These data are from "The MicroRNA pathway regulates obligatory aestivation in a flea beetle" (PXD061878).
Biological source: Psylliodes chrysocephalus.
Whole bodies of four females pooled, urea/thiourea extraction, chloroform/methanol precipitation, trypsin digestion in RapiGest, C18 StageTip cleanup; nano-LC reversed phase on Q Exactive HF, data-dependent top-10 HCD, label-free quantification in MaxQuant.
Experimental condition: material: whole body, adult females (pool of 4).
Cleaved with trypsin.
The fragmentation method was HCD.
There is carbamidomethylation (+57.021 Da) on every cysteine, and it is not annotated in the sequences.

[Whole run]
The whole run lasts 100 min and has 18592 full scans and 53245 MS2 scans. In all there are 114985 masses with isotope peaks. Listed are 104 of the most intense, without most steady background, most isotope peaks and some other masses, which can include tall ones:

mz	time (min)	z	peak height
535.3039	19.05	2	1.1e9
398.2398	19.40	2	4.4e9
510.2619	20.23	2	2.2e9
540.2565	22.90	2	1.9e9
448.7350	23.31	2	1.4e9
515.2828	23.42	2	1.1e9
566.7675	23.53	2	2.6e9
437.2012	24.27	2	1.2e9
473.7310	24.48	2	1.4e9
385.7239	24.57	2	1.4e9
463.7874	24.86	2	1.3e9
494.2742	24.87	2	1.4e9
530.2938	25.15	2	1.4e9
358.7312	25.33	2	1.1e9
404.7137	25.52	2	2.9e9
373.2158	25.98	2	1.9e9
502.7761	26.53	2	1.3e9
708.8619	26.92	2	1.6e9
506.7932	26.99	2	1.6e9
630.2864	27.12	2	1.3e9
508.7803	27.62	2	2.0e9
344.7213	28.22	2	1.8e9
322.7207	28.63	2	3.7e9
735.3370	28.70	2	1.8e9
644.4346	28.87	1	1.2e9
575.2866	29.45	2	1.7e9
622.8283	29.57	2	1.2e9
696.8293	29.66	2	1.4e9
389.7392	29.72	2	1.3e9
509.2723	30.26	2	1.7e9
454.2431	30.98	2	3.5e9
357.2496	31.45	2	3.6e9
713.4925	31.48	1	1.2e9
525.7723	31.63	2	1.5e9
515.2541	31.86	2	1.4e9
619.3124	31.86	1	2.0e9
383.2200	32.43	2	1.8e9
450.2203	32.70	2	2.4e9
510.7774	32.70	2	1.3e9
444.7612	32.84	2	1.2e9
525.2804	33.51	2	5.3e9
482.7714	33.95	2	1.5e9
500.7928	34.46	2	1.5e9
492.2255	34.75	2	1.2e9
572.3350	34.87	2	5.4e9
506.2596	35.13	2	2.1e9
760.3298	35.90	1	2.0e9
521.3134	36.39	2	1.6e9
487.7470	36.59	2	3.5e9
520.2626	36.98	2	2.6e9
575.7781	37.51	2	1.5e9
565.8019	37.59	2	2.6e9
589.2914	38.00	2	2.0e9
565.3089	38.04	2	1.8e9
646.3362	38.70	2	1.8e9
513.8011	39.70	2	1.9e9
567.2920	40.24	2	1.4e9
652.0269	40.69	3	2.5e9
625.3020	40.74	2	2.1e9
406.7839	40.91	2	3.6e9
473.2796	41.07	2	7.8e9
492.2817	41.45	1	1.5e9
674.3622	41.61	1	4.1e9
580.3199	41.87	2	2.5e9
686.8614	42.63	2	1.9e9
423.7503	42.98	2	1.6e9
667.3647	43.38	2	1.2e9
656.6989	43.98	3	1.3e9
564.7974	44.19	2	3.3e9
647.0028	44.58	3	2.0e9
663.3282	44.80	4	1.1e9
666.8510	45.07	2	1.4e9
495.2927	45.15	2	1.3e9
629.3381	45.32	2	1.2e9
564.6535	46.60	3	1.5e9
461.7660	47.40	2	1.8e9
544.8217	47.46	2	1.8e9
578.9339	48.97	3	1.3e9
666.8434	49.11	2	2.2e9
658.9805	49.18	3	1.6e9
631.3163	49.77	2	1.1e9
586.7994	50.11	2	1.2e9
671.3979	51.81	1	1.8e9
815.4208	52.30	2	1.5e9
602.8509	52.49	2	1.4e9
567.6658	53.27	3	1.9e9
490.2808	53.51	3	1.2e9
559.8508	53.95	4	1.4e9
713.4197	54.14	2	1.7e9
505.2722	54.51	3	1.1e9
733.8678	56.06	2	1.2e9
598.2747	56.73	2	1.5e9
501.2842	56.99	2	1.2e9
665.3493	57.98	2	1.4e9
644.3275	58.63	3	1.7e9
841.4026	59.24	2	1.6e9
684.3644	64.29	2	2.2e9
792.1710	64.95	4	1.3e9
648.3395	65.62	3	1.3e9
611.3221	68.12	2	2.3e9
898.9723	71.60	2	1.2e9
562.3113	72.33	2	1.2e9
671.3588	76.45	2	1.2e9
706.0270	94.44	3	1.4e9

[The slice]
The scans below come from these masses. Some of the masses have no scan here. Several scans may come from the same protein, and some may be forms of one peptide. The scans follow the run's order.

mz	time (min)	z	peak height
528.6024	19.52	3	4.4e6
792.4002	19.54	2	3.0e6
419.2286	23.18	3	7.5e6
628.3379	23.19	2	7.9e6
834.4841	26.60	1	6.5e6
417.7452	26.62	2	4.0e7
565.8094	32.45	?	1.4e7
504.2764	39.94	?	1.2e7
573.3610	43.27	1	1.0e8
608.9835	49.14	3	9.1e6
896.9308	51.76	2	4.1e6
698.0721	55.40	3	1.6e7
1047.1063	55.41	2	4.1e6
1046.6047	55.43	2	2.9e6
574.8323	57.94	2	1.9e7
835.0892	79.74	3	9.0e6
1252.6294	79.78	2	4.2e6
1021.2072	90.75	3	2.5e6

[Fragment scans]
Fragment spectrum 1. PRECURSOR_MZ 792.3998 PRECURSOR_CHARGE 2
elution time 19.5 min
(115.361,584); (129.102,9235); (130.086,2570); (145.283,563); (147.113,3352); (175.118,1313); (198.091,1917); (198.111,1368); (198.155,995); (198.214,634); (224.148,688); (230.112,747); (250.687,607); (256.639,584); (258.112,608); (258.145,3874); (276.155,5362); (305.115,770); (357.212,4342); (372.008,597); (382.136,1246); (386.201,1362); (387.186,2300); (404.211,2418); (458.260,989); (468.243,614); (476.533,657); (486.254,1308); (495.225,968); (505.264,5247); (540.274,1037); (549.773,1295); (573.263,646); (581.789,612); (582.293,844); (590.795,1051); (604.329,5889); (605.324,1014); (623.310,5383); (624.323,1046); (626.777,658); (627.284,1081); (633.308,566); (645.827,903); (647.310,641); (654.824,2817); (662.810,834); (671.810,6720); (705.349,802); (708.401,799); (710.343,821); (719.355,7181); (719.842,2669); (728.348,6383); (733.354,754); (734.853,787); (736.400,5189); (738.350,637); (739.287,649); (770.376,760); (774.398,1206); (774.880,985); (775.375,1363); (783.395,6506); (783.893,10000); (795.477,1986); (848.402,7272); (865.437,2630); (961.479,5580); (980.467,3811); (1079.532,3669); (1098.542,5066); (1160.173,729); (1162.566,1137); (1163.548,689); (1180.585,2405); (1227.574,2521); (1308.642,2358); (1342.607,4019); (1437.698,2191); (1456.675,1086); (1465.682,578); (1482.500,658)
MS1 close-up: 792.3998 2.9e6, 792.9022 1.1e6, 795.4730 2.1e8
Annotation: {"y1-H2O": 129.102, "y1-NH3": 130.086, "y1": 147.113, "TQ internal": 230.112, "y2-H2O": 258.145, "y2": 276.155, "b3": 357.212, "DEH internal": 382.136, "y3-H2O": 386.201, "y3-NH3": 387.186, "y3": 404.211, "a4": 458.260, "b4-H2O": 468.243, "b4": 486.254, "y4": 505.264, "b9²⁺": 540.274, "y9²⁺": 549.773, "b10-H2O²⁺": 581.789, "b10-H2O²⁺ 13C": 582.293, "b10²⁺": 590.795, "y5": 604.329, "b5": 623.310, "b11-H2O²⁺": 645.827, "b11²⁺": 654.824, "y11-H2O²⁺": 662.810, "y11²⁺": 671.810, "a6": 708.401, "b12-H2O²⁺": 710.343, "y6": 719.355, "y12-NH3²⁺": 719.842, "y12²⁺": 728.348, "b6": 736.400, "prec-H2O²⁺": 783.395, "prec-NH3²⁺": 783.893, "y7": 848.402, "b7": 865.437, "y8": 961.479, "b8": 980.467, "b9": 1079.532, "y9": 1098.542, "b10-H2O": 1162.566, "b10-NH3": 1163.548, "b10": 1180.585, "y10": 1227.574, "b11": 1308.642, "y11": 1342.607, "b12": 1437.698}
Peptide call: KIDEHIEDVTQEK - very strong

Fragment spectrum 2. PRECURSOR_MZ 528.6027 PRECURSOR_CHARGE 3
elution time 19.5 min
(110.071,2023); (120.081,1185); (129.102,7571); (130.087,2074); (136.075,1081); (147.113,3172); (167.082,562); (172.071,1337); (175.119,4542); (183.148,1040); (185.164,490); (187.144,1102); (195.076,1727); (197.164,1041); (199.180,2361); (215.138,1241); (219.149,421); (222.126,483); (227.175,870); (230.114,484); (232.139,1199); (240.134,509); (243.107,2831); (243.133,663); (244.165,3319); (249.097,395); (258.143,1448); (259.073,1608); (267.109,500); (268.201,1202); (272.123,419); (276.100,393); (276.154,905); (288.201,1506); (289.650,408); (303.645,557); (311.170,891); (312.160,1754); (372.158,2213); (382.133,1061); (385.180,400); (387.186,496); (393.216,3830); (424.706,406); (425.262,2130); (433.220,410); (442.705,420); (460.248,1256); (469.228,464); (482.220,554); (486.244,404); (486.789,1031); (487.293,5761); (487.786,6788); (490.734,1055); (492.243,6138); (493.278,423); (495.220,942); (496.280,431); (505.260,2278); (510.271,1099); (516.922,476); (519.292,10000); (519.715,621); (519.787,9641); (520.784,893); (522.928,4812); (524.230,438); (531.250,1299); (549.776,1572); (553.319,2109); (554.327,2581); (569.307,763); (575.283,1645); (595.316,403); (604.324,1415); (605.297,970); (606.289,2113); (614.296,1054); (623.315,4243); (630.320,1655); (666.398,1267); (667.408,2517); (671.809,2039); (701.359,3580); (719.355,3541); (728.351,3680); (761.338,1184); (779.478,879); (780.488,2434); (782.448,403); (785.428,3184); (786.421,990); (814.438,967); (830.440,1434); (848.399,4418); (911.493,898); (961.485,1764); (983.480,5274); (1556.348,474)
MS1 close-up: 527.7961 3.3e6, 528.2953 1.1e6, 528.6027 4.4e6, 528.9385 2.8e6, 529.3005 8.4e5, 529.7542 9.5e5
The same neutral mass as scan 1, in a different charge state and at about the same time. Recurring here: scan 1's y4, y5, y6, y7, y8, y9²⁺, y11²⁺ and y12²⁺.
Annotation: {"Imm-H": 110.071, "y1-H2O": 129.102, "y1-NH3": 130.087, "y1": 147.113, "y2-H2O": 258.143, "y2": 276.154, "b5-NH3²⁺": 303.645, "b5²⁺": 312.160, "DEH internal": 382.133, "y3-NH3": 387.186, "y7²⁺": 424.706, "b7²⁺": 433.220, "b4-NH3": 469.228, "b8-NH3²⁺": 482.220, "b8²⁺": 490.734, "IDEH internal": 495.220, "y4": 505.260, "prec-NH3³⁺": 522.928, "y9²⁺": 549.776, "a5": 595.316, "y5": 604.324, "b5-H2O": 605.297, "b5-NH3": 606.289, "y10²⁺": 614.296, "b5": 623.315, "y11²⁺": 671.809, "y6": 719.355, "y12²⁺": 728.351, "y7": 848.399, "y8": 961.485}
Peptide call: KIDEHIEDVTQEK - very strong

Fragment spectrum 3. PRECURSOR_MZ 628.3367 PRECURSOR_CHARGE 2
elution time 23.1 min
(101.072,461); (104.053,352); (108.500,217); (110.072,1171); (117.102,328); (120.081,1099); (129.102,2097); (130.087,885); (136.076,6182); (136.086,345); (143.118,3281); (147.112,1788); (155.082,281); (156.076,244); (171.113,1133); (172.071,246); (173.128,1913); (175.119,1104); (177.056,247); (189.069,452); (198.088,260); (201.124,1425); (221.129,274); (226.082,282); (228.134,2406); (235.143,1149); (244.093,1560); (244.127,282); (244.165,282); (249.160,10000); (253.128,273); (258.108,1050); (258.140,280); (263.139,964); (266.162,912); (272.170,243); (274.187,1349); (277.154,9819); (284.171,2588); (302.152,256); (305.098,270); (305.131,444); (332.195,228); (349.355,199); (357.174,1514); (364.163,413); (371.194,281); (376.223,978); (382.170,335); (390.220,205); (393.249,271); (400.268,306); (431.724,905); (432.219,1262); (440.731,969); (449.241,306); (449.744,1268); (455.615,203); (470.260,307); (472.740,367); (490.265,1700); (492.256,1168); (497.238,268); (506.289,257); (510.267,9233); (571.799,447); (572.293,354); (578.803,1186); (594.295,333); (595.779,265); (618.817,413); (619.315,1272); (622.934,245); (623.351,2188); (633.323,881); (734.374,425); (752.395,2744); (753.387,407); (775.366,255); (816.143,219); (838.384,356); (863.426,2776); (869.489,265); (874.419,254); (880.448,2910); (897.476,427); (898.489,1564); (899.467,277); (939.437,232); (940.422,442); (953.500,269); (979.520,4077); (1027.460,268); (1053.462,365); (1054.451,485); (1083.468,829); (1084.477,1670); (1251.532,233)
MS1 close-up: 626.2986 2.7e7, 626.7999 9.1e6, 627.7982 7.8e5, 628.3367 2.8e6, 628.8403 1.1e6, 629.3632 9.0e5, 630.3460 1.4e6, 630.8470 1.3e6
Annotation: {"Imm-Q": 101.072, "Imm-H": 110.072, "y1-H2O": 129.102, "y1-NH3": 130.087, "Imm-Y": 136.076, "y1": 147.112, "VQ internal": 228.134, "YV-CO internal": 235.143, "a2": 249.160, "QE internal": 258.108, "YV internal": 263.139, "y2-H2O": 266.162, "b2": 277.154, "y2": 284.171, "VQE internal": 357.174, "PEH internal": 364.163, "QEI internal": 371.194, "b3": 376.223, "y7-H2O²⁺": 431.724, "y7-NH3²⁺": 432.219, "y7²⁺": 440.731, "VQEI internal": 470.260, "y8²⁺": 490.265, "y4-H2O": 492.256, "y4": 510.267, "y9²⁺": 571.799, "y5": 623.351, "b5": 633.323, "y6-H2O": 734.374, "y6": 752.395, "y7-NH3": 863.426, "y7": 880.448, "y8": 979.520}
Peptide call: LYVQEIPEHK - very strong

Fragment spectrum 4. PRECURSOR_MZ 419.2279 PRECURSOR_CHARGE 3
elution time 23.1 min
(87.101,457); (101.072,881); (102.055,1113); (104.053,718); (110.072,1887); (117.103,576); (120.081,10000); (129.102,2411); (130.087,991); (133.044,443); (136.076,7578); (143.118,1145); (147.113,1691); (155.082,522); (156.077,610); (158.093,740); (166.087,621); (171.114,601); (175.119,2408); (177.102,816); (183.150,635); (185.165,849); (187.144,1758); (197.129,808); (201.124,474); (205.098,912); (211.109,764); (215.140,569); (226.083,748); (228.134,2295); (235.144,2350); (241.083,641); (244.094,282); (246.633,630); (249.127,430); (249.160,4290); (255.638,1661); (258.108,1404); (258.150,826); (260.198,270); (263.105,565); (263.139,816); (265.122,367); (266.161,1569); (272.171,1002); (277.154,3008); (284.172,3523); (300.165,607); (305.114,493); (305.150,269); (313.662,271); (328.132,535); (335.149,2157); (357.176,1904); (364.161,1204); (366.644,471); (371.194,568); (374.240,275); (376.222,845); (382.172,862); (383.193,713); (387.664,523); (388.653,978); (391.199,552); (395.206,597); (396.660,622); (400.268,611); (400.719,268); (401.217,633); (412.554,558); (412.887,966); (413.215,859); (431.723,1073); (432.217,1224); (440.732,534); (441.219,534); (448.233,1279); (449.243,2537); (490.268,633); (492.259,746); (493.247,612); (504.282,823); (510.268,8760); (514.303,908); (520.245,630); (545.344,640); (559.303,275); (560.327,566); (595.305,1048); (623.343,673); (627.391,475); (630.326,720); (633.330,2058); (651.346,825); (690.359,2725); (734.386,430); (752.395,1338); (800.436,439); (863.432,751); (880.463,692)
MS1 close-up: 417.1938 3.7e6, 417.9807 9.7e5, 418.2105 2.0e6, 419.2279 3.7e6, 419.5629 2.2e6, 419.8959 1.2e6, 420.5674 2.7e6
Same neutral mass as scan 3, at another charge and at about the same time. Shared peaks include that scan's y1, y2, y4, y5, y6, y7, y7²⁺ and y8²⁺.
Annotation: {"Imm-Q": 101.072, "Imm-E": 102.055, "Imm-H": 110.072, "y1-H2O": 129.102, "y1-NH3": 130.087, "Imm-Y": 136.076, "y1": 147.113, "y4-H2O²⁺": 246.633, "a2": 249.160, "y4²⁺": 255.638, "y2-H2O": 266.161, "b2": 277.154, "y2": 284.172, "VQE internal": 357.176, "PEH internal": 364.161, "QEI internal": 371.194, "b3": 376.222, "YVQ internal": 391.199, "y3-H2O": 395.206, "y3": 413.215, "y7-H2O²⁺": 431.723, "y7-NH3²⁺": 432.217, "y7²⁺": 440.732, "y8²⁺": 490.268, "y4-H2O": 492.259, "y4-NH3": 493.247, "b4": 504.282, "y4": 510.268, "YVQE internal": 520.245, "y5": 623.343, "b5": 633.330, "y6-H2O": 734.386, "y6": 752.395, "y7-NH3": 863.432, "y7": 880.463}
Peptide call: LYVQEIPEHK - very strong

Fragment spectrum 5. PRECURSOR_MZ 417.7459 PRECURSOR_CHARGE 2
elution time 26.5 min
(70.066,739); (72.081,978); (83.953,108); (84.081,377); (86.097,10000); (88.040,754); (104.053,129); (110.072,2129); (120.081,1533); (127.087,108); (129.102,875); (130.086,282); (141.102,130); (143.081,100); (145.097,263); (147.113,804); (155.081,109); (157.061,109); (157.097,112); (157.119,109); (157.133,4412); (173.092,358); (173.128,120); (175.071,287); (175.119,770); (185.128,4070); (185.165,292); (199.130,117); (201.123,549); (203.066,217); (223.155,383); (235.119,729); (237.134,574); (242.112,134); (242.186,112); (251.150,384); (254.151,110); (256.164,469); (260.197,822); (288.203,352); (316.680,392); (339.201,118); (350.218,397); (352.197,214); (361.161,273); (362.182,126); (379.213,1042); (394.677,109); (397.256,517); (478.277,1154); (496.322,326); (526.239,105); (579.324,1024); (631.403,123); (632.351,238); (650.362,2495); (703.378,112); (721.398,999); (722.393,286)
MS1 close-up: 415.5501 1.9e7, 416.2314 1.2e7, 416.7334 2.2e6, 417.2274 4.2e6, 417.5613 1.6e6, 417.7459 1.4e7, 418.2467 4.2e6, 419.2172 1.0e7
Annotation: {"Imm-V": 72.081, "Imm-L/I": 86.097, "Imm-F": 120.081, "VG-CO internal": 129.102, "AA internal": 143.081, "AT-CO internal": 145.097, "AT-H2O internal": 155.081, "VG internal": 157.097, "a2": 157.133, "AT internal": 173.092, "TV-CO internal": 173.128, "y1": 175.119, "b2": 185.128, "TV internal": 201.123, "b3": 256.164, "y6-H2O²⁺": 316.680, "b4-H2O": 339.201, "y7-H2O²⁺": 352.197, "y3-NH3": 362.182, "y3": 379.213, "y4": 478.277, "y5": 579.324, "y6-H2O": 632.351, "y6": 650.362, "y7": 721.398}
Peptide call: LAATVGFR - very strong

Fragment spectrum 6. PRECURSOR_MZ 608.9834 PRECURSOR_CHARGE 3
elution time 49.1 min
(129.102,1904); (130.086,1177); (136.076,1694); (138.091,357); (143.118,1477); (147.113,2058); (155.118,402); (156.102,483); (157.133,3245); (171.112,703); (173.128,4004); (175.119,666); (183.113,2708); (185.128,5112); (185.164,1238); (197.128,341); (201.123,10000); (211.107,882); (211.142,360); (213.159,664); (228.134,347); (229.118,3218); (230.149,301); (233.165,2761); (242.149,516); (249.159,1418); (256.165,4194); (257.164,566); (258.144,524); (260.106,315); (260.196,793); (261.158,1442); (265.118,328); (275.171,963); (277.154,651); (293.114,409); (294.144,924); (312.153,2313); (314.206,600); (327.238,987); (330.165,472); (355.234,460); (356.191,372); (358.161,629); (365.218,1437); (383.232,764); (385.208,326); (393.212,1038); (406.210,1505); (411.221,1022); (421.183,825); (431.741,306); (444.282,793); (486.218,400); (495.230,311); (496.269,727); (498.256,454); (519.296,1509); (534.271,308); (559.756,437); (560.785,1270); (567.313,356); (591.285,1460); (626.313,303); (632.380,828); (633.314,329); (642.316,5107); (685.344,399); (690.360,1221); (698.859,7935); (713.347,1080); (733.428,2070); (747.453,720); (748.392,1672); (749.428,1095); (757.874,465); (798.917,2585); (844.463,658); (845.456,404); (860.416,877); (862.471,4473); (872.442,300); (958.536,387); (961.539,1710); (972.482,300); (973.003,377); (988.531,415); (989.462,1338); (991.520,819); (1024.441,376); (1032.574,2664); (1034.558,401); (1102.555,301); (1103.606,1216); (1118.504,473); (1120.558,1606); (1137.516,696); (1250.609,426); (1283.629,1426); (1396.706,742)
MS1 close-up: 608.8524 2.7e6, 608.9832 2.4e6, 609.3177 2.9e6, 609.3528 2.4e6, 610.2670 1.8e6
Annotation: {"y1-H2O": 129.102, "y1-NH3": 130.086, "Imm-Y": 136.076, "y1": 147.113, "VL-CO internal": 185.164, "a2": 201.123, "b2-H2O": 211.107, "VL internal": 213.159, "b2": 229.118, "LY-CO internal": 249.159, "y2": 260.196, "YE-CO internal": 265.118, "LY internal": 277.154, "YE internal": 293.114, "b3-H2O": 312.153, "TVL internal": 314.206, "b3": 330.165, "b4-H2O": 411.221, "y7²⁺": 431.741, "y4": 444.282, "y8²⁺": 496.269, "y9²⁺": 560.785, "y10-H2O²⁺": 633.314, "y10²⁺": 642.316, "y11²⁺": 698.859, "y6": 747.453, "y12²⁺": 748.392, "y13²⁺": 798.917, "y7-H2O": 844.463, "y7-NH3": 845.456, "y7": 862.471, "y8": 991.520, "y9-H2O": 1102.555, "y9": 1120.558, "y10": 1283.629, "y11": 1396.706}
Peptide call: EVTVLYEEDRFPSLK - very strong

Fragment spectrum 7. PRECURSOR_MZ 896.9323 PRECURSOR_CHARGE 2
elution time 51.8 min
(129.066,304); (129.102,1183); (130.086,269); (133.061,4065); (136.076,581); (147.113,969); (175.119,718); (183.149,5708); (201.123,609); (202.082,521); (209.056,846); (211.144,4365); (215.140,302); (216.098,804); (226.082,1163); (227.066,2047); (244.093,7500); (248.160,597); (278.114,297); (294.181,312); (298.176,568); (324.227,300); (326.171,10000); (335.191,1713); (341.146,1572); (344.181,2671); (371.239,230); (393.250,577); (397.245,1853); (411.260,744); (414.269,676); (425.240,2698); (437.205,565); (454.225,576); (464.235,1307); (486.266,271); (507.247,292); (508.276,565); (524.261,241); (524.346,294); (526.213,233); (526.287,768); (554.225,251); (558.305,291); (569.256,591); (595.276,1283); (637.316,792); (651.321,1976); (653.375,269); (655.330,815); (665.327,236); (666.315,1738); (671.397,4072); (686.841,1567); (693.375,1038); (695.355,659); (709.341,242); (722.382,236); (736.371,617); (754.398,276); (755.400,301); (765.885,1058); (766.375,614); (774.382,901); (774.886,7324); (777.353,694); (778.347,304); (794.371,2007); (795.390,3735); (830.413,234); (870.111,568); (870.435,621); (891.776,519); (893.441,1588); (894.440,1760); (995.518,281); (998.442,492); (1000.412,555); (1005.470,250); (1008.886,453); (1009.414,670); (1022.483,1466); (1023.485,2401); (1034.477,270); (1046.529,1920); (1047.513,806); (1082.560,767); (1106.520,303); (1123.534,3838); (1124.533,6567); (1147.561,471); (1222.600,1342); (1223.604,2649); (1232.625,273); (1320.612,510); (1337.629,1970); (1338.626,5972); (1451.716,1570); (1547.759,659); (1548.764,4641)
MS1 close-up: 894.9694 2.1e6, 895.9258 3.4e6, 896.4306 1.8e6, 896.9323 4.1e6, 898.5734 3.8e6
Annotation: {"y1-H2O": 129.102, "y1-NH3": 130.086, "y1": 147.113, "a2": 216.098, "b2-H2O": 226.082, "b2-NH3": 227.066, "b2": 244.093, "y2": 248.160, "PLD internal": 326.171, "y3": 335.191, "b3": 341.146, "PLDV internal": 425.240, "b4-NH3": 437.205, "b4": 454.225, "y4": 464.235, "PLDVT internal": 526.287, "b5": 569.256, "y5": 595.276, "PLDVTE internal": 655.330, "y6": 666.315, "y14²⁺": 774.382, "y14²⁺ 13C": 774.886, "y7-NH3": 777.353, "y7": 794.371, "y8": 893.441, "y8 13C": 894.440, "y9": 1022.483, "y9 13C": 1023.485, "y10": 1123.534, "y10 13C": 1124.533, "y11": 1222.600, "y11 13C": 1223.604, "y12-NH3": 1320.612, "y12": 1337.629, "y12 13C": 1338.626, "y14": 1547.759, "y14 13C": 1548.764}
Peptide call: DQPLDVTEVQAMESTK via the M+2 peak - very strong

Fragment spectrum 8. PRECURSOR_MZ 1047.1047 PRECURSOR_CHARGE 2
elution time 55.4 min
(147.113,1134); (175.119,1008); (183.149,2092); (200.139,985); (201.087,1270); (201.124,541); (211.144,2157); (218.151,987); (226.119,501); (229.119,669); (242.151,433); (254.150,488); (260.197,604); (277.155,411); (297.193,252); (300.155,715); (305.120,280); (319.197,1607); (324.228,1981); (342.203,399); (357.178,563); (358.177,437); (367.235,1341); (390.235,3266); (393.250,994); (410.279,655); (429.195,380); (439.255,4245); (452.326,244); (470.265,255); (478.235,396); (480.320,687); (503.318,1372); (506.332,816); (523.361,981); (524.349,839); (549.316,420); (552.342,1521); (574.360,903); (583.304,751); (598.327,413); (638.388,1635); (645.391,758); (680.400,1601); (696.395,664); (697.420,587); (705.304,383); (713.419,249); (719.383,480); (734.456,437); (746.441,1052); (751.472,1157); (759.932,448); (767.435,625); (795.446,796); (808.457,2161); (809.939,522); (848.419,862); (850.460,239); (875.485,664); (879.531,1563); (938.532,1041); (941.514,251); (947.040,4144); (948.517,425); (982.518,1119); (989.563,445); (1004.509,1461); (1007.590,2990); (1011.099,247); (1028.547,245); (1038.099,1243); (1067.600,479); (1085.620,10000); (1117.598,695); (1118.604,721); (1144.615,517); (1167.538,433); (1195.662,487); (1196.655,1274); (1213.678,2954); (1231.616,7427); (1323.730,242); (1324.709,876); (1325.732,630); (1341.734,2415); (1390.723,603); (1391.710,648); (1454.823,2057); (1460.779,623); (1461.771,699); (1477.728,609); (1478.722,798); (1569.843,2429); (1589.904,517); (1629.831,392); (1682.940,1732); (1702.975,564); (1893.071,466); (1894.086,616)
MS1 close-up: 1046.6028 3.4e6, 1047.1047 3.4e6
Annotation: {"y1": 147.113, "PI-CO internal": 183.149, "b2": 200.139, "y2-NH3": 201.124, "PI internal": 211.144, "y2": 218.151, "QP internal": 226.119, "LD internal": 229.119, "LQ internal": 242.151, "b3": 297.193, "y3": 319.197, "PIL internal": 324.228, "ILD internal": 342.203, "DLQ internal": 357.178, "y4": 390.235, "b4-NH3": 393.250, "b4": 410.279, "PILD internal": 439.255, "KPIL internal": 452.326, "y5": 503.318, "b5-NH3": 506.332, "b5": 523.361, "PILDL internal": 552.342, "y6": 574.360, "b6": 638.388, "y7": 645.391, "PILDLQ internal": 680.400, "y8": 746.441, "b7": 751.472, "b14²⁺": 759.932, "b15²⁺": 795.446, "y9": 875.485, "b8": 879.531, "y18-NH3²⁺": 938.532, "y18²⁺": 947.040, "b9": 1007.590, "prec-NH3²⁺": 1038.099, "y11-H2O": 1067.600, "y11": 1085.620, "y12-H2O": 1195.662, "y12-NH3": 1196.655, "y12": 1213.678, "y13-H2O": 1323.730, "y13-NH3": 1324.709, "y13": 1341.734, "y14": 1454.823, "y15": 1569.843, "b15": 1589.904, "y16": 1682.940, "b16": 1702.975, "y18": 1893.071, "y18 13C": 1894.086}
Peptide call: AKPILDLQQPLETAAIATAK via the M+1 peak - very strong

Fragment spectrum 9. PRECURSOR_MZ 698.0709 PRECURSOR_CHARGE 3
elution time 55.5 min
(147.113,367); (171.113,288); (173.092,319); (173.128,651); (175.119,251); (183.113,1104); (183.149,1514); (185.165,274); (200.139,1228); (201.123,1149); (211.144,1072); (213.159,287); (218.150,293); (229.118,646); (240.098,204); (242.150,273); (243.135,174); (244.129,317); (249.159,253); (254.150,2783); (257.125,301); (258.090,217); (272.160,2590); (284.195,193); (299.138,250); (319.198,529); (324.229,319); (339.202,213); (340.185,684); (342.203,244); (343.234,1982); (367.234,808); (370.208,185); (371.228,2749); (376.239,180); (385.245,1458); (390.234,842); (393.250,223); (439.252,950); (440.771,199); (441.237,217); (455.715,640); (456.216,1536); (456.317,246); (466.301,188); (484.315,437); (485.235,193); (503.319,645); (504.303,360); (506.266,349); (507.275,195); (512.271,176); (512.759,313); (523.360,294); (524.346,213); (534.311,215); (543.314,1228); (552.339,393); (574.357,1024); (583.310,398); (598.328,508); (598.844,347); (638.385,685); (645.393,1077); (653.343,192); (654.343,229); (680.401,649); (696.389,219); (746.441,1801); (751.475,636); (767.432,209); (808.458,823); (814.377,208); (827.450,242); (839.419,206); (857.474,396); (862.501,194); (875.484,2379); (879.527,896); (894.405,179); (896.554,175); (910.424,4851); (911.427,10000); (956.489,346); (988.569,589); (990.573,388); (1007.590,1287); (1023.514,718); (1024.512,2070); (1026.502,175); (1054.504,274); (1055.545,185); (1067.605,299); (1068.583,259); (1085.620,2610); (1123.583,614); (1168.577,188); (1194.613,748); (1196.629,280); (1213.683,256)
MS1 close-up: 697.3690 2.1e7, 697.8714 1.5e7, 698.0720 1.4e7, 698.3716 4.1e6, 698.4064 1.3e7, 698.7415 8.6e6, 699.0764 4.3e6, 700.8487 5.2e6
Annotation: {"y1": 147.113, "b2-NH3": 183.113, "b2": 200.139, "y2-NH3": 201.123, "y2": 218.150, "TAA internal": 244.129, "y3": 319.198, "PIL internal": 324.229, "QPL internal": 339.202, "PLE internal": 340.185, "ILD internal": 342.203, "b7-H2O²⁺": 367.234, "LQQ internal": 370.208, "b7²⁺": 376.239, "y4": 390.234, "b4-NH3": 393.250, "PILD internal": 439.252, "PLET internal": 441.237, "DLQQ internal": 485.235, "y5": 503.319, "b9²⁺": 504.303, "PLETA internal": 512.271, "b5": 523.360, "y11-H2O²⁺": 534.311, "y11²⁺": 543.314, "PILDL internal": 552.339, "y6": 574.357, "PLETAA internal": 583.310, "b6": 638.385, "y7": 645.393, "PILDLQ internal": 680.401, "y8": 746.441, "b7": 751.475, "y9-H2O": 857.474, "b8-NH3": 862.501, "y9": 875.484, "b8": 879.527, "y10": 988.569, "b9": 1007.590, "y11-H2O": 1067.605, "y11": 1085.620, "y12": 1213.683}
Peptide call: AKPILDLQQPLETAAIATAK - very strong

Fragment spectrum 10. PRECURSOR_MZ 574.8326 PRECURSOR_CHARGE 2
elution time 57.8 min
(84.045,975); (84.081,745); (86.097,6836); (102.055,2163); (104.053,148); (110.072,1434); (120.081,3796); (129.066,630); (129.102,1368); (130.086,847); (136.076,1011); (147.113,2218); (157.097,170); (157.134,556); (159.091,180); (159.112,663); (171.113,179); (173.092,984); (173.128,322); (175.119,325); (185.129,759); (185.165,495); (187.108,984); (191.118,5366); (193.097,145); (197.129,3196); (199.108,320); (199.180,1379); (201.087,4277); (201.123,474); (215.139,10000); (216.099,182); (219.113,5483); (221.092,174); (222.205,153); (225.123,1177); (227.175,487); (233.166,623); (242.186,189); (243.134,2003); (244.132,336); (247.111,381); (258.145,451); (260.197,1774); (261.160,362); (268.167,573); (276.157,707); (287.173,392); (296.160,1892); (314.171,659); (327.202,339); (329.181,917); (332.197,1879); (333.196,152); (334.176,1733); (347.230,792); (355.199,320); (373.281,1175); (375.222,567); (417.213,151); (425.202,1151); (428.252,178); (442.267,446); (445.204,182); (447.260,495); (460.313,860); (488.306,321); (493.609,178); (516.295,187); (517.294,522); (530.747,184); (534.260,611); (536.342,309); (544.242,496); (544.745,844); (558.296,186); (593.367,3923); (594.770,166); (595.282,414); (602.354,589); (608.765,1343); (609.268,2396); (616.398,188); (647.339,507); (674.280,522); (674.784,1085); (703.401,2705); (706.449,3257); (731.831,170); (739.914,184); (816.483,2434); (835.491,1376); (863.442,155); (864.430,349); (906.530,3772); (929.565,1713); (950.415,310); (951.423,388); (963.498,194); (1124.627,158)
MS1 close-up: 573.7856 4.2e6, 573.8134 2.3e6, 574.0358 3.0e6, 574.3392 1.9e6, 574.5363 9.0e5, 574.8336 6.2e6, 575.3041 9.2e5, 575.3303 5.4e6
Annotation: {"Imm-E-H2O": 84.045, "Imm-K-NH3": 84.081, "Imm-L/I": 86.097, "a1": 102.055, "y1-H2O": 129.102, "y1-NH3": 130.086, "Imm-Y": 136.076, "y1": 147.113, "a2": 215.139, "b2-H2O": 225.123, "y2-H2O": 242.186, "b2": 243.134, "y2": 260.197, "b3-H2O": 296.160, "b3": 314.171, "IGY internal": 334.176, "y3": 373.281, "b4-H2O": 425.202, "IGYL internal": 447.260, "y4": 536.342, "y5": 593.367, "y6": 706.449, "y7": 835.491, "y8": 906.530}
Peptide call: EIAEIGYLLK - very strong

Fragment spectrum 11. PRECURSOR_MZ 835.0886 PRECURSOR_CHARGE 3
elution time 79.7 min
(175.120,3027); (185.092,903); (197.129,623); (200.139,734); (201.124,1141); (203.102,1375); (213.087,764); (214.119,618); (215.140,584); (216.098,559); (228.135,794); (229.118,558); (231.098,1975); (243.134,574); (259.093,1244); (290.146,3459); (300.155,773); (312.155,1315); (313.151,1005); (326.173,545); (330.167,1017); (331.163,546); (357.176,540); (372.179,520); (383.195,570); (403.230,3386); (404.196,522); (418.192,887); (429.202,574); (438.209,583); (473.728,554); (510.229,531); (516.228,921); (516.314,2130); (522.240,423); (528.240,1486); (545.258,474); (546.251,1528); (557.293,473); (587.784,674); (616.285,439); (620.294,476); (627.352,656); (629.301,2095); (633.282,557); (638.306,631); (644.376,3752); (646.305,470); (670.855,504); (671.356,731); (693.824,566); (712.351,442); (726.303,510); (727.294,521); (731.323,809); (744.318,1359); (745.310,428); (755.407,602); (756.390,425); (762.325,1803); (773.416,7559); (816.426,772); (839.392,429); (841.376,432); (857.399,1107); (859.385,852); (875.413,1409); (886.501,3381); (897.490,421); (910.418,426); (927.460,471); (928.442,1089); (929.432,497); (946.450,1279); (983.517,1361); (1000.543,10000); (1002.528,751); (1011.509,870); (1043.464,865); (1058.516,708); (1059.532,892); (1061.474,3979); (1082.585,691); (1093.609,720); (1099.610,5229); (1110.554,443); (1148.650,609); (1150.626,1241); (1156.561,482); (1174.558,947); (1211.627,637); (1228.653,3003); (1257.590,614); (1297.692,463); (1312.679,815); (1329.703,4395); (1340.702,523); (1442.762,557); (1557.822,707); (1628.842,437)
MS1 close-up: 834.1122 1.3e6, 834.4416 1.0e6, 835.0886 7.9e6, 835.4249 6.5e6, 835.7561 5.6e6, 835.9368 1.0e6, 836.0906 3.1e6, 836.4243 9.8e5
Annotation: {"y1": 175.120, "b2-H2O": 185.092, "IT-H2O internal": 197.129, "NL-CO internal": 200.139, "DI-CO internal": 201.124, "b2": 203.102, "TE-H2O internal": 213.087, "VN internal": 214.119, "IT internal": 215.140, "QS internal": 216.098, "NL internal": 228.135, "DI internal": 229.118, "TE internal": 231.098, "EL internal": 243.134, "y2": 290.146, "LAD internal": 300.155, "SEL-H2O internal": 312.155, "b3-H2O": 313.151, "SEL internal": 330.167, "b3": 331.163, "NLE internal": 357.176, "y3": 403.230, "b4": 418.192, "y4": 516.314, "b6-H2O": 528.240, "b6": 546.251, "y5-NH3": 627.352, "b7": 633.282, "y5": 644.376, "b8-H2O": 744.318, "y6-H2O": 755.407, "y6-NH3": 756.390, "b8": 762.325, "y6": 773.416, "b9-H2O": 857.399, "b9": 875.413, "y7": 886.501, "b10-H2O": 928.442, "b10": 946.450, "y8-NH3": 983.517, "y8": 1000.543, "b11-H2O": 1043.464, "b11": 1061.474, "y9-NH3": 1082.585, "y9": 1099.610, "b12": 1174.558, "y10-NH3": 1211.627, "y10": 1228.653, "b13-H2O": 1257.590, "y11-NH3": 1312.679, "y11": 1329.703, "y13": 1557.822, "y14": 1628.842}
Peptide call: TTQSGASELADITEVNLEQIIDR - very strong

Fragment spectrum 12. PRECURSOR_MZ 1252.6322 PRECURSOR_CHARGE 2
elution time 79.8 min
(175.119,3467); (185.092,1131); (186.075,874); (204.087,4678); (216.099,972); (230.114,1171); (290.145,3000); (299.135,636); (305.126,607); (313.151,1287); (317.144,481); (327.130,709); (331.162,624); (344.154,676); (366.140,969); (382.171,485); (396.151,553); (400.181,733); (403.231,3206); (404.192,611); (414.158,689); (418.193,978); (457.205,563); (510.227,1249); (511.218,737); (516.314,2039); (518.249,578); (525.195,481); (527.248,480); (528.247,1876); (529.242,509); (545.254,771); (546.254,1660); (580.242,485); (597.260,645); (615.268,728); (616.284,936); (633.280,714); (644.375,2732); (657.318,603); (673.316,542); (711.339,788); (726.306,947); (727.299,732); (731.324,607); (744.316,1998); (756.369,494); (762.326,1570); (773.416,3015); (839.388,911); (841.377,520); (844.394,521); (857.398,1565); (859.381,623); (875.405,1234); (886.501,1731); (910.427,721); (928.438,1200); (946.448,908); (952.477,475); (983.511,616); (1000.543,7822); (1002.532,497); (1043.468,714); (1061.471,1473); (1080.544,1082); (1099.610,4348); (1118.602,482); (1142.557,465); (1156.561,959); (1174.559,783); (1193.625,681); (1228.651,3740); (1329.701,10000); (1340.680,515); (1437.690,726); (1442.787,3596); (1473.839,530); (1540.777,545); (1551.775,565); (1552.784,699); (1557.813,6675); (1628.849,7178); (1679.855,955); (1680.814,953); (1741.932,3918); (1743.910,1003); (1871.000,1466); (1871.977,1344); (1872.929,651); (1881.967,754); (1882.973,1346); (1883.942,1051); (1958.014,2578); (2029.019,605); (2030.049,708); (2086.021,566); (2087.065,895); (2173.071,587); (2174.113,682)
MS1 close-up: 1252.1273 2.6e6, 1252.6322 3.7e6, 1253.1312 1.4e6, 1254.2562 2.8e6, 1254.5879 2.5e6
Annotation: {"y1": 175.119, "b2-H2O": 185.092, "QS internal": 216.099, "TQ internal": 230.114, "y2": 290.145, "TQS-H2O internal": 299.135, "b3-H2O": 313.151, "TQS internal": 317.144, "b3": 331.162, "QSGA internal": 344.154, "b4-H2O": 400.181, "y3": 403.231, "b4": 418.193, "b5-H2O": 457.205, "y4": 516.314, "b6-H2O": 528.247, "b6": 546.254, "b7-H2O": 615.268, "b7": 633.280, "y5": 644.375, "b8-H2O": 744.316, "b8": 762.326, "y6": 773.416, "b9-H2O": 857.398, "b9": 875.405, "y7": 886.501, "b10-H2O": 928.438, "b10": 946.448, "y8-NH3": 983.511, "y8": 1000.543, "b11-H2O": 1043.468, "b11": 1061.471, "y9": 1099.610, "b12": 1174.559, "y10": 1228.651, "y11": 1329.701, "y12": 1442.787, "y13-NH3": 1540.777, "y13": 1557.813, "y14": 1628.849, "y15": 1741.932, "y17": 1958.014}
Peptide call: TTQSGASELADITEVNLEQIIDR via the M+1 peak - very strong

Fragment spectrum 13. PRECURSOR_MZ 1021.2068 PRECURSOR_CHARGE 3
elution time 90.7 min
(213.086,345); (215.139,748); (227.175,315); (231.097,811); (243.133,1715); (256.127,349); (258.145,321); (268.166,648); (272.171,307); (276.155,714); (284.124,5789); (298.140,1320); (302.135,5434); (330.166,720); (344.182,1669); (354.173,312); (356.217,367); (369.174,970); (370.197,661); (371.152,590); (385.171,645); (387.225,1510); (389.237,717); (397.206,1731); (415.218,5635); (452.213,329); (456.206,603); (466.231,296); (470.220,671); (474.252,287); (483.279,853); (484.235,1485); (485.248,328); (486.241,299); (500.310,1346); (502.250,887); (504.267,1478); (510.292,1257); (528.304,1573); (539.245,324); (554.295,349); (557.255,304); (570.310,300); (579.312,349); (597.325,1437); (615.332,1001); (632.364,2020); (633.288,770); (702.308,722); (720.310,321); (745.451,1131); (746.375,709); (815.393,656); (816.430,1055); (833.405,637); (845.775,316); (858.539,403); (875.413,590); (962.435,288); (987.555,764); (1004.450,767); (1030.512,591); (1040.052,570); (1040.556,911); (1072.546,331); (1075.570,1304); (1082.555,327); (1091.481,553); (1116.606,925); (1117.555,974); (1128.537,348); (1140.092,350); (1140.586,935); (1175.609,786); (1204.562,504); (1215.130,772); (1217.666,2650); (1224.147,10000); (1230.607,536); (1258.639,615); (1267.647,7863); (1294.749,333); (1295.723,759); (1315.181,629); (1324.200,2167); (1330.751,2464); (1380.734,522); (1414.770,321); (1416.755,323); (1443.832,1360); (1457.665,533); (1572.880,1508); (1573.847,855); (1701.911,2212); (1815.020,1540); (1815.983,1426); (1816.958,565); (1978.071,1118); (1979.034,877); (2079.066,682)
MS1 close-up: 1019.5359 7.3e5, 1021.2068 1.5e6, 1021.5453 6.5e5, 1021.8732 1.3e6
Annotation: {"TE-H2O internal": 213.086, "LT internal": 215.139, "LL internal": 227.175, "TE internal": 231.097, "EL internal": 243.133, "SPA internal": 256.127, "y2-H2O": 258.145, "y2": 276.155, "b3-H2O": 284.124, "PAE internal": 298.140, "b3": 302.135, "TEL internal": 344.182, "ELL internal": 356.217, "PAEA internal": 369.174, "SPAE internal": 385.171, "a4": 387.225, "y3": 389.237, "b4-H2O": 397.206, "b4": 415.218, "PAEAT internal": 470.220, "a5": 500.310, "y4": 504.267, "b5-H2O": 510.292, "b5": 528.304, "b6-H2O": 597.325, "b6": 615.332, "y5": 632.364, "PAEATY internal": 633.288, "y6": 745.451, "y7": 858.539, "y8": 987.555, "y17²⁺": 1040.052, "y17²⁺ 13C": 1040.556, "y18²⁺": 1075.570, "y9": 1116.606, "y19²⁺": 1140.092, "y19²⁺ 13C": 1140.586, "y20²⁺": 1175.609, "y21-H2O²⁺": 1215.130, "y10": 1217.666, "y21²⁺": 1224.147, "y22-H2O²⁺": 1258.639, "y22²⁺": 1267.647, "y23-H2O²⁺": 1315.181, "y23²⁺": 1324.200, "y11": 1330.751, "y24²⁺": 1380.734, "y12": 1443.832, "y13": 1572.880, "y14": 1701.911, "y15": 1815.020, "y16": 1978.071}
Peptide call: ATELLSPAEATYLEEILTEEIIKDIEK - very strong

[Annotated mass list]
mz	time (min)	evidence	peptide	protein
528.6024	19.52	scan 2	KIDEHIEDVTQEK	Titin (A0A9P0D7V0)
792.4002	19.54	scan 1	KIDEHIEDVTQEK	Titin (A0A9P0D7V0)
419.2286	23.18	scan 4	LYVQEIPEHK	Titin (A0A9P0D7V0)
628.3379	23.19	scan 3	LYVQEIPEHK	Titin (A0A9P0D7V0)
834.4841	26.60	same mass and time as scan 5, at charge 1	LAATVGFR	Titin (A0A9P0D7V0)
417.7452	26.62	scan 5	LAATVGFR	Titin (A0A9P0D7V0)
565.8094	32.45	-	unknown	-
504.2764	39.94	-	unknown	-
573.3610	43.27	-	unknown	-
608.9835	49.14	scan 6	EVTVLYEEDRFPSLK	Titin (A0A9P0D7V0)
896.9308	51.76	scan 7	DQPLDVTEVQAMESTK via the M+2 peak	Titin (A0A9P0D7V0)
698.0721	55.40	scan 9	AKPILDLQQPLETAAIATAK	Titin (A0A9P0D7V0)
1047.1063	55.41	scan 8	AKPILDLQQPLETAAIATAK via the M+1 peak	Titin (A0A9P0D7V0)
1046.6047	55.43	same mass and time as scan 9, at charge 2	AKPILDLQQPLETAAIATAK	Titin (A0A9P0D7V0)
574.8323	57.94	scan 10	EIAEIGYLLK	Titin (A0A9P0D7V0)
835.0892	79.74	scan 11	TTQSGASELADITEVNLEQIIDR	Titin (A0A9P0D7V0)
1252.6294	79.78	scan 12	TTQSGASELADITEVNLEQIIDR via the M+1 peak	Titin (A0A9P0D7V0)
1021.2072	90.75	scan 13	ATELLSPAEATYLEEILTEEIIKDIEK	Titin (A0A9P0D7V0)

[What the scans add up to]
- Scans 1, 2, 3, 4, 5, 6, 7, 8, 9, 10, 11, 12 and 13: 9 peptides of Titin (PSYICH_LOCUS13790, A0A9P0D7V0). These scans cover residues 2769-2778, 2819-2834, 2845-2904, 2915-2937, 2974-2983, 2990-3004 and 3040-3047 of its 3948 residues.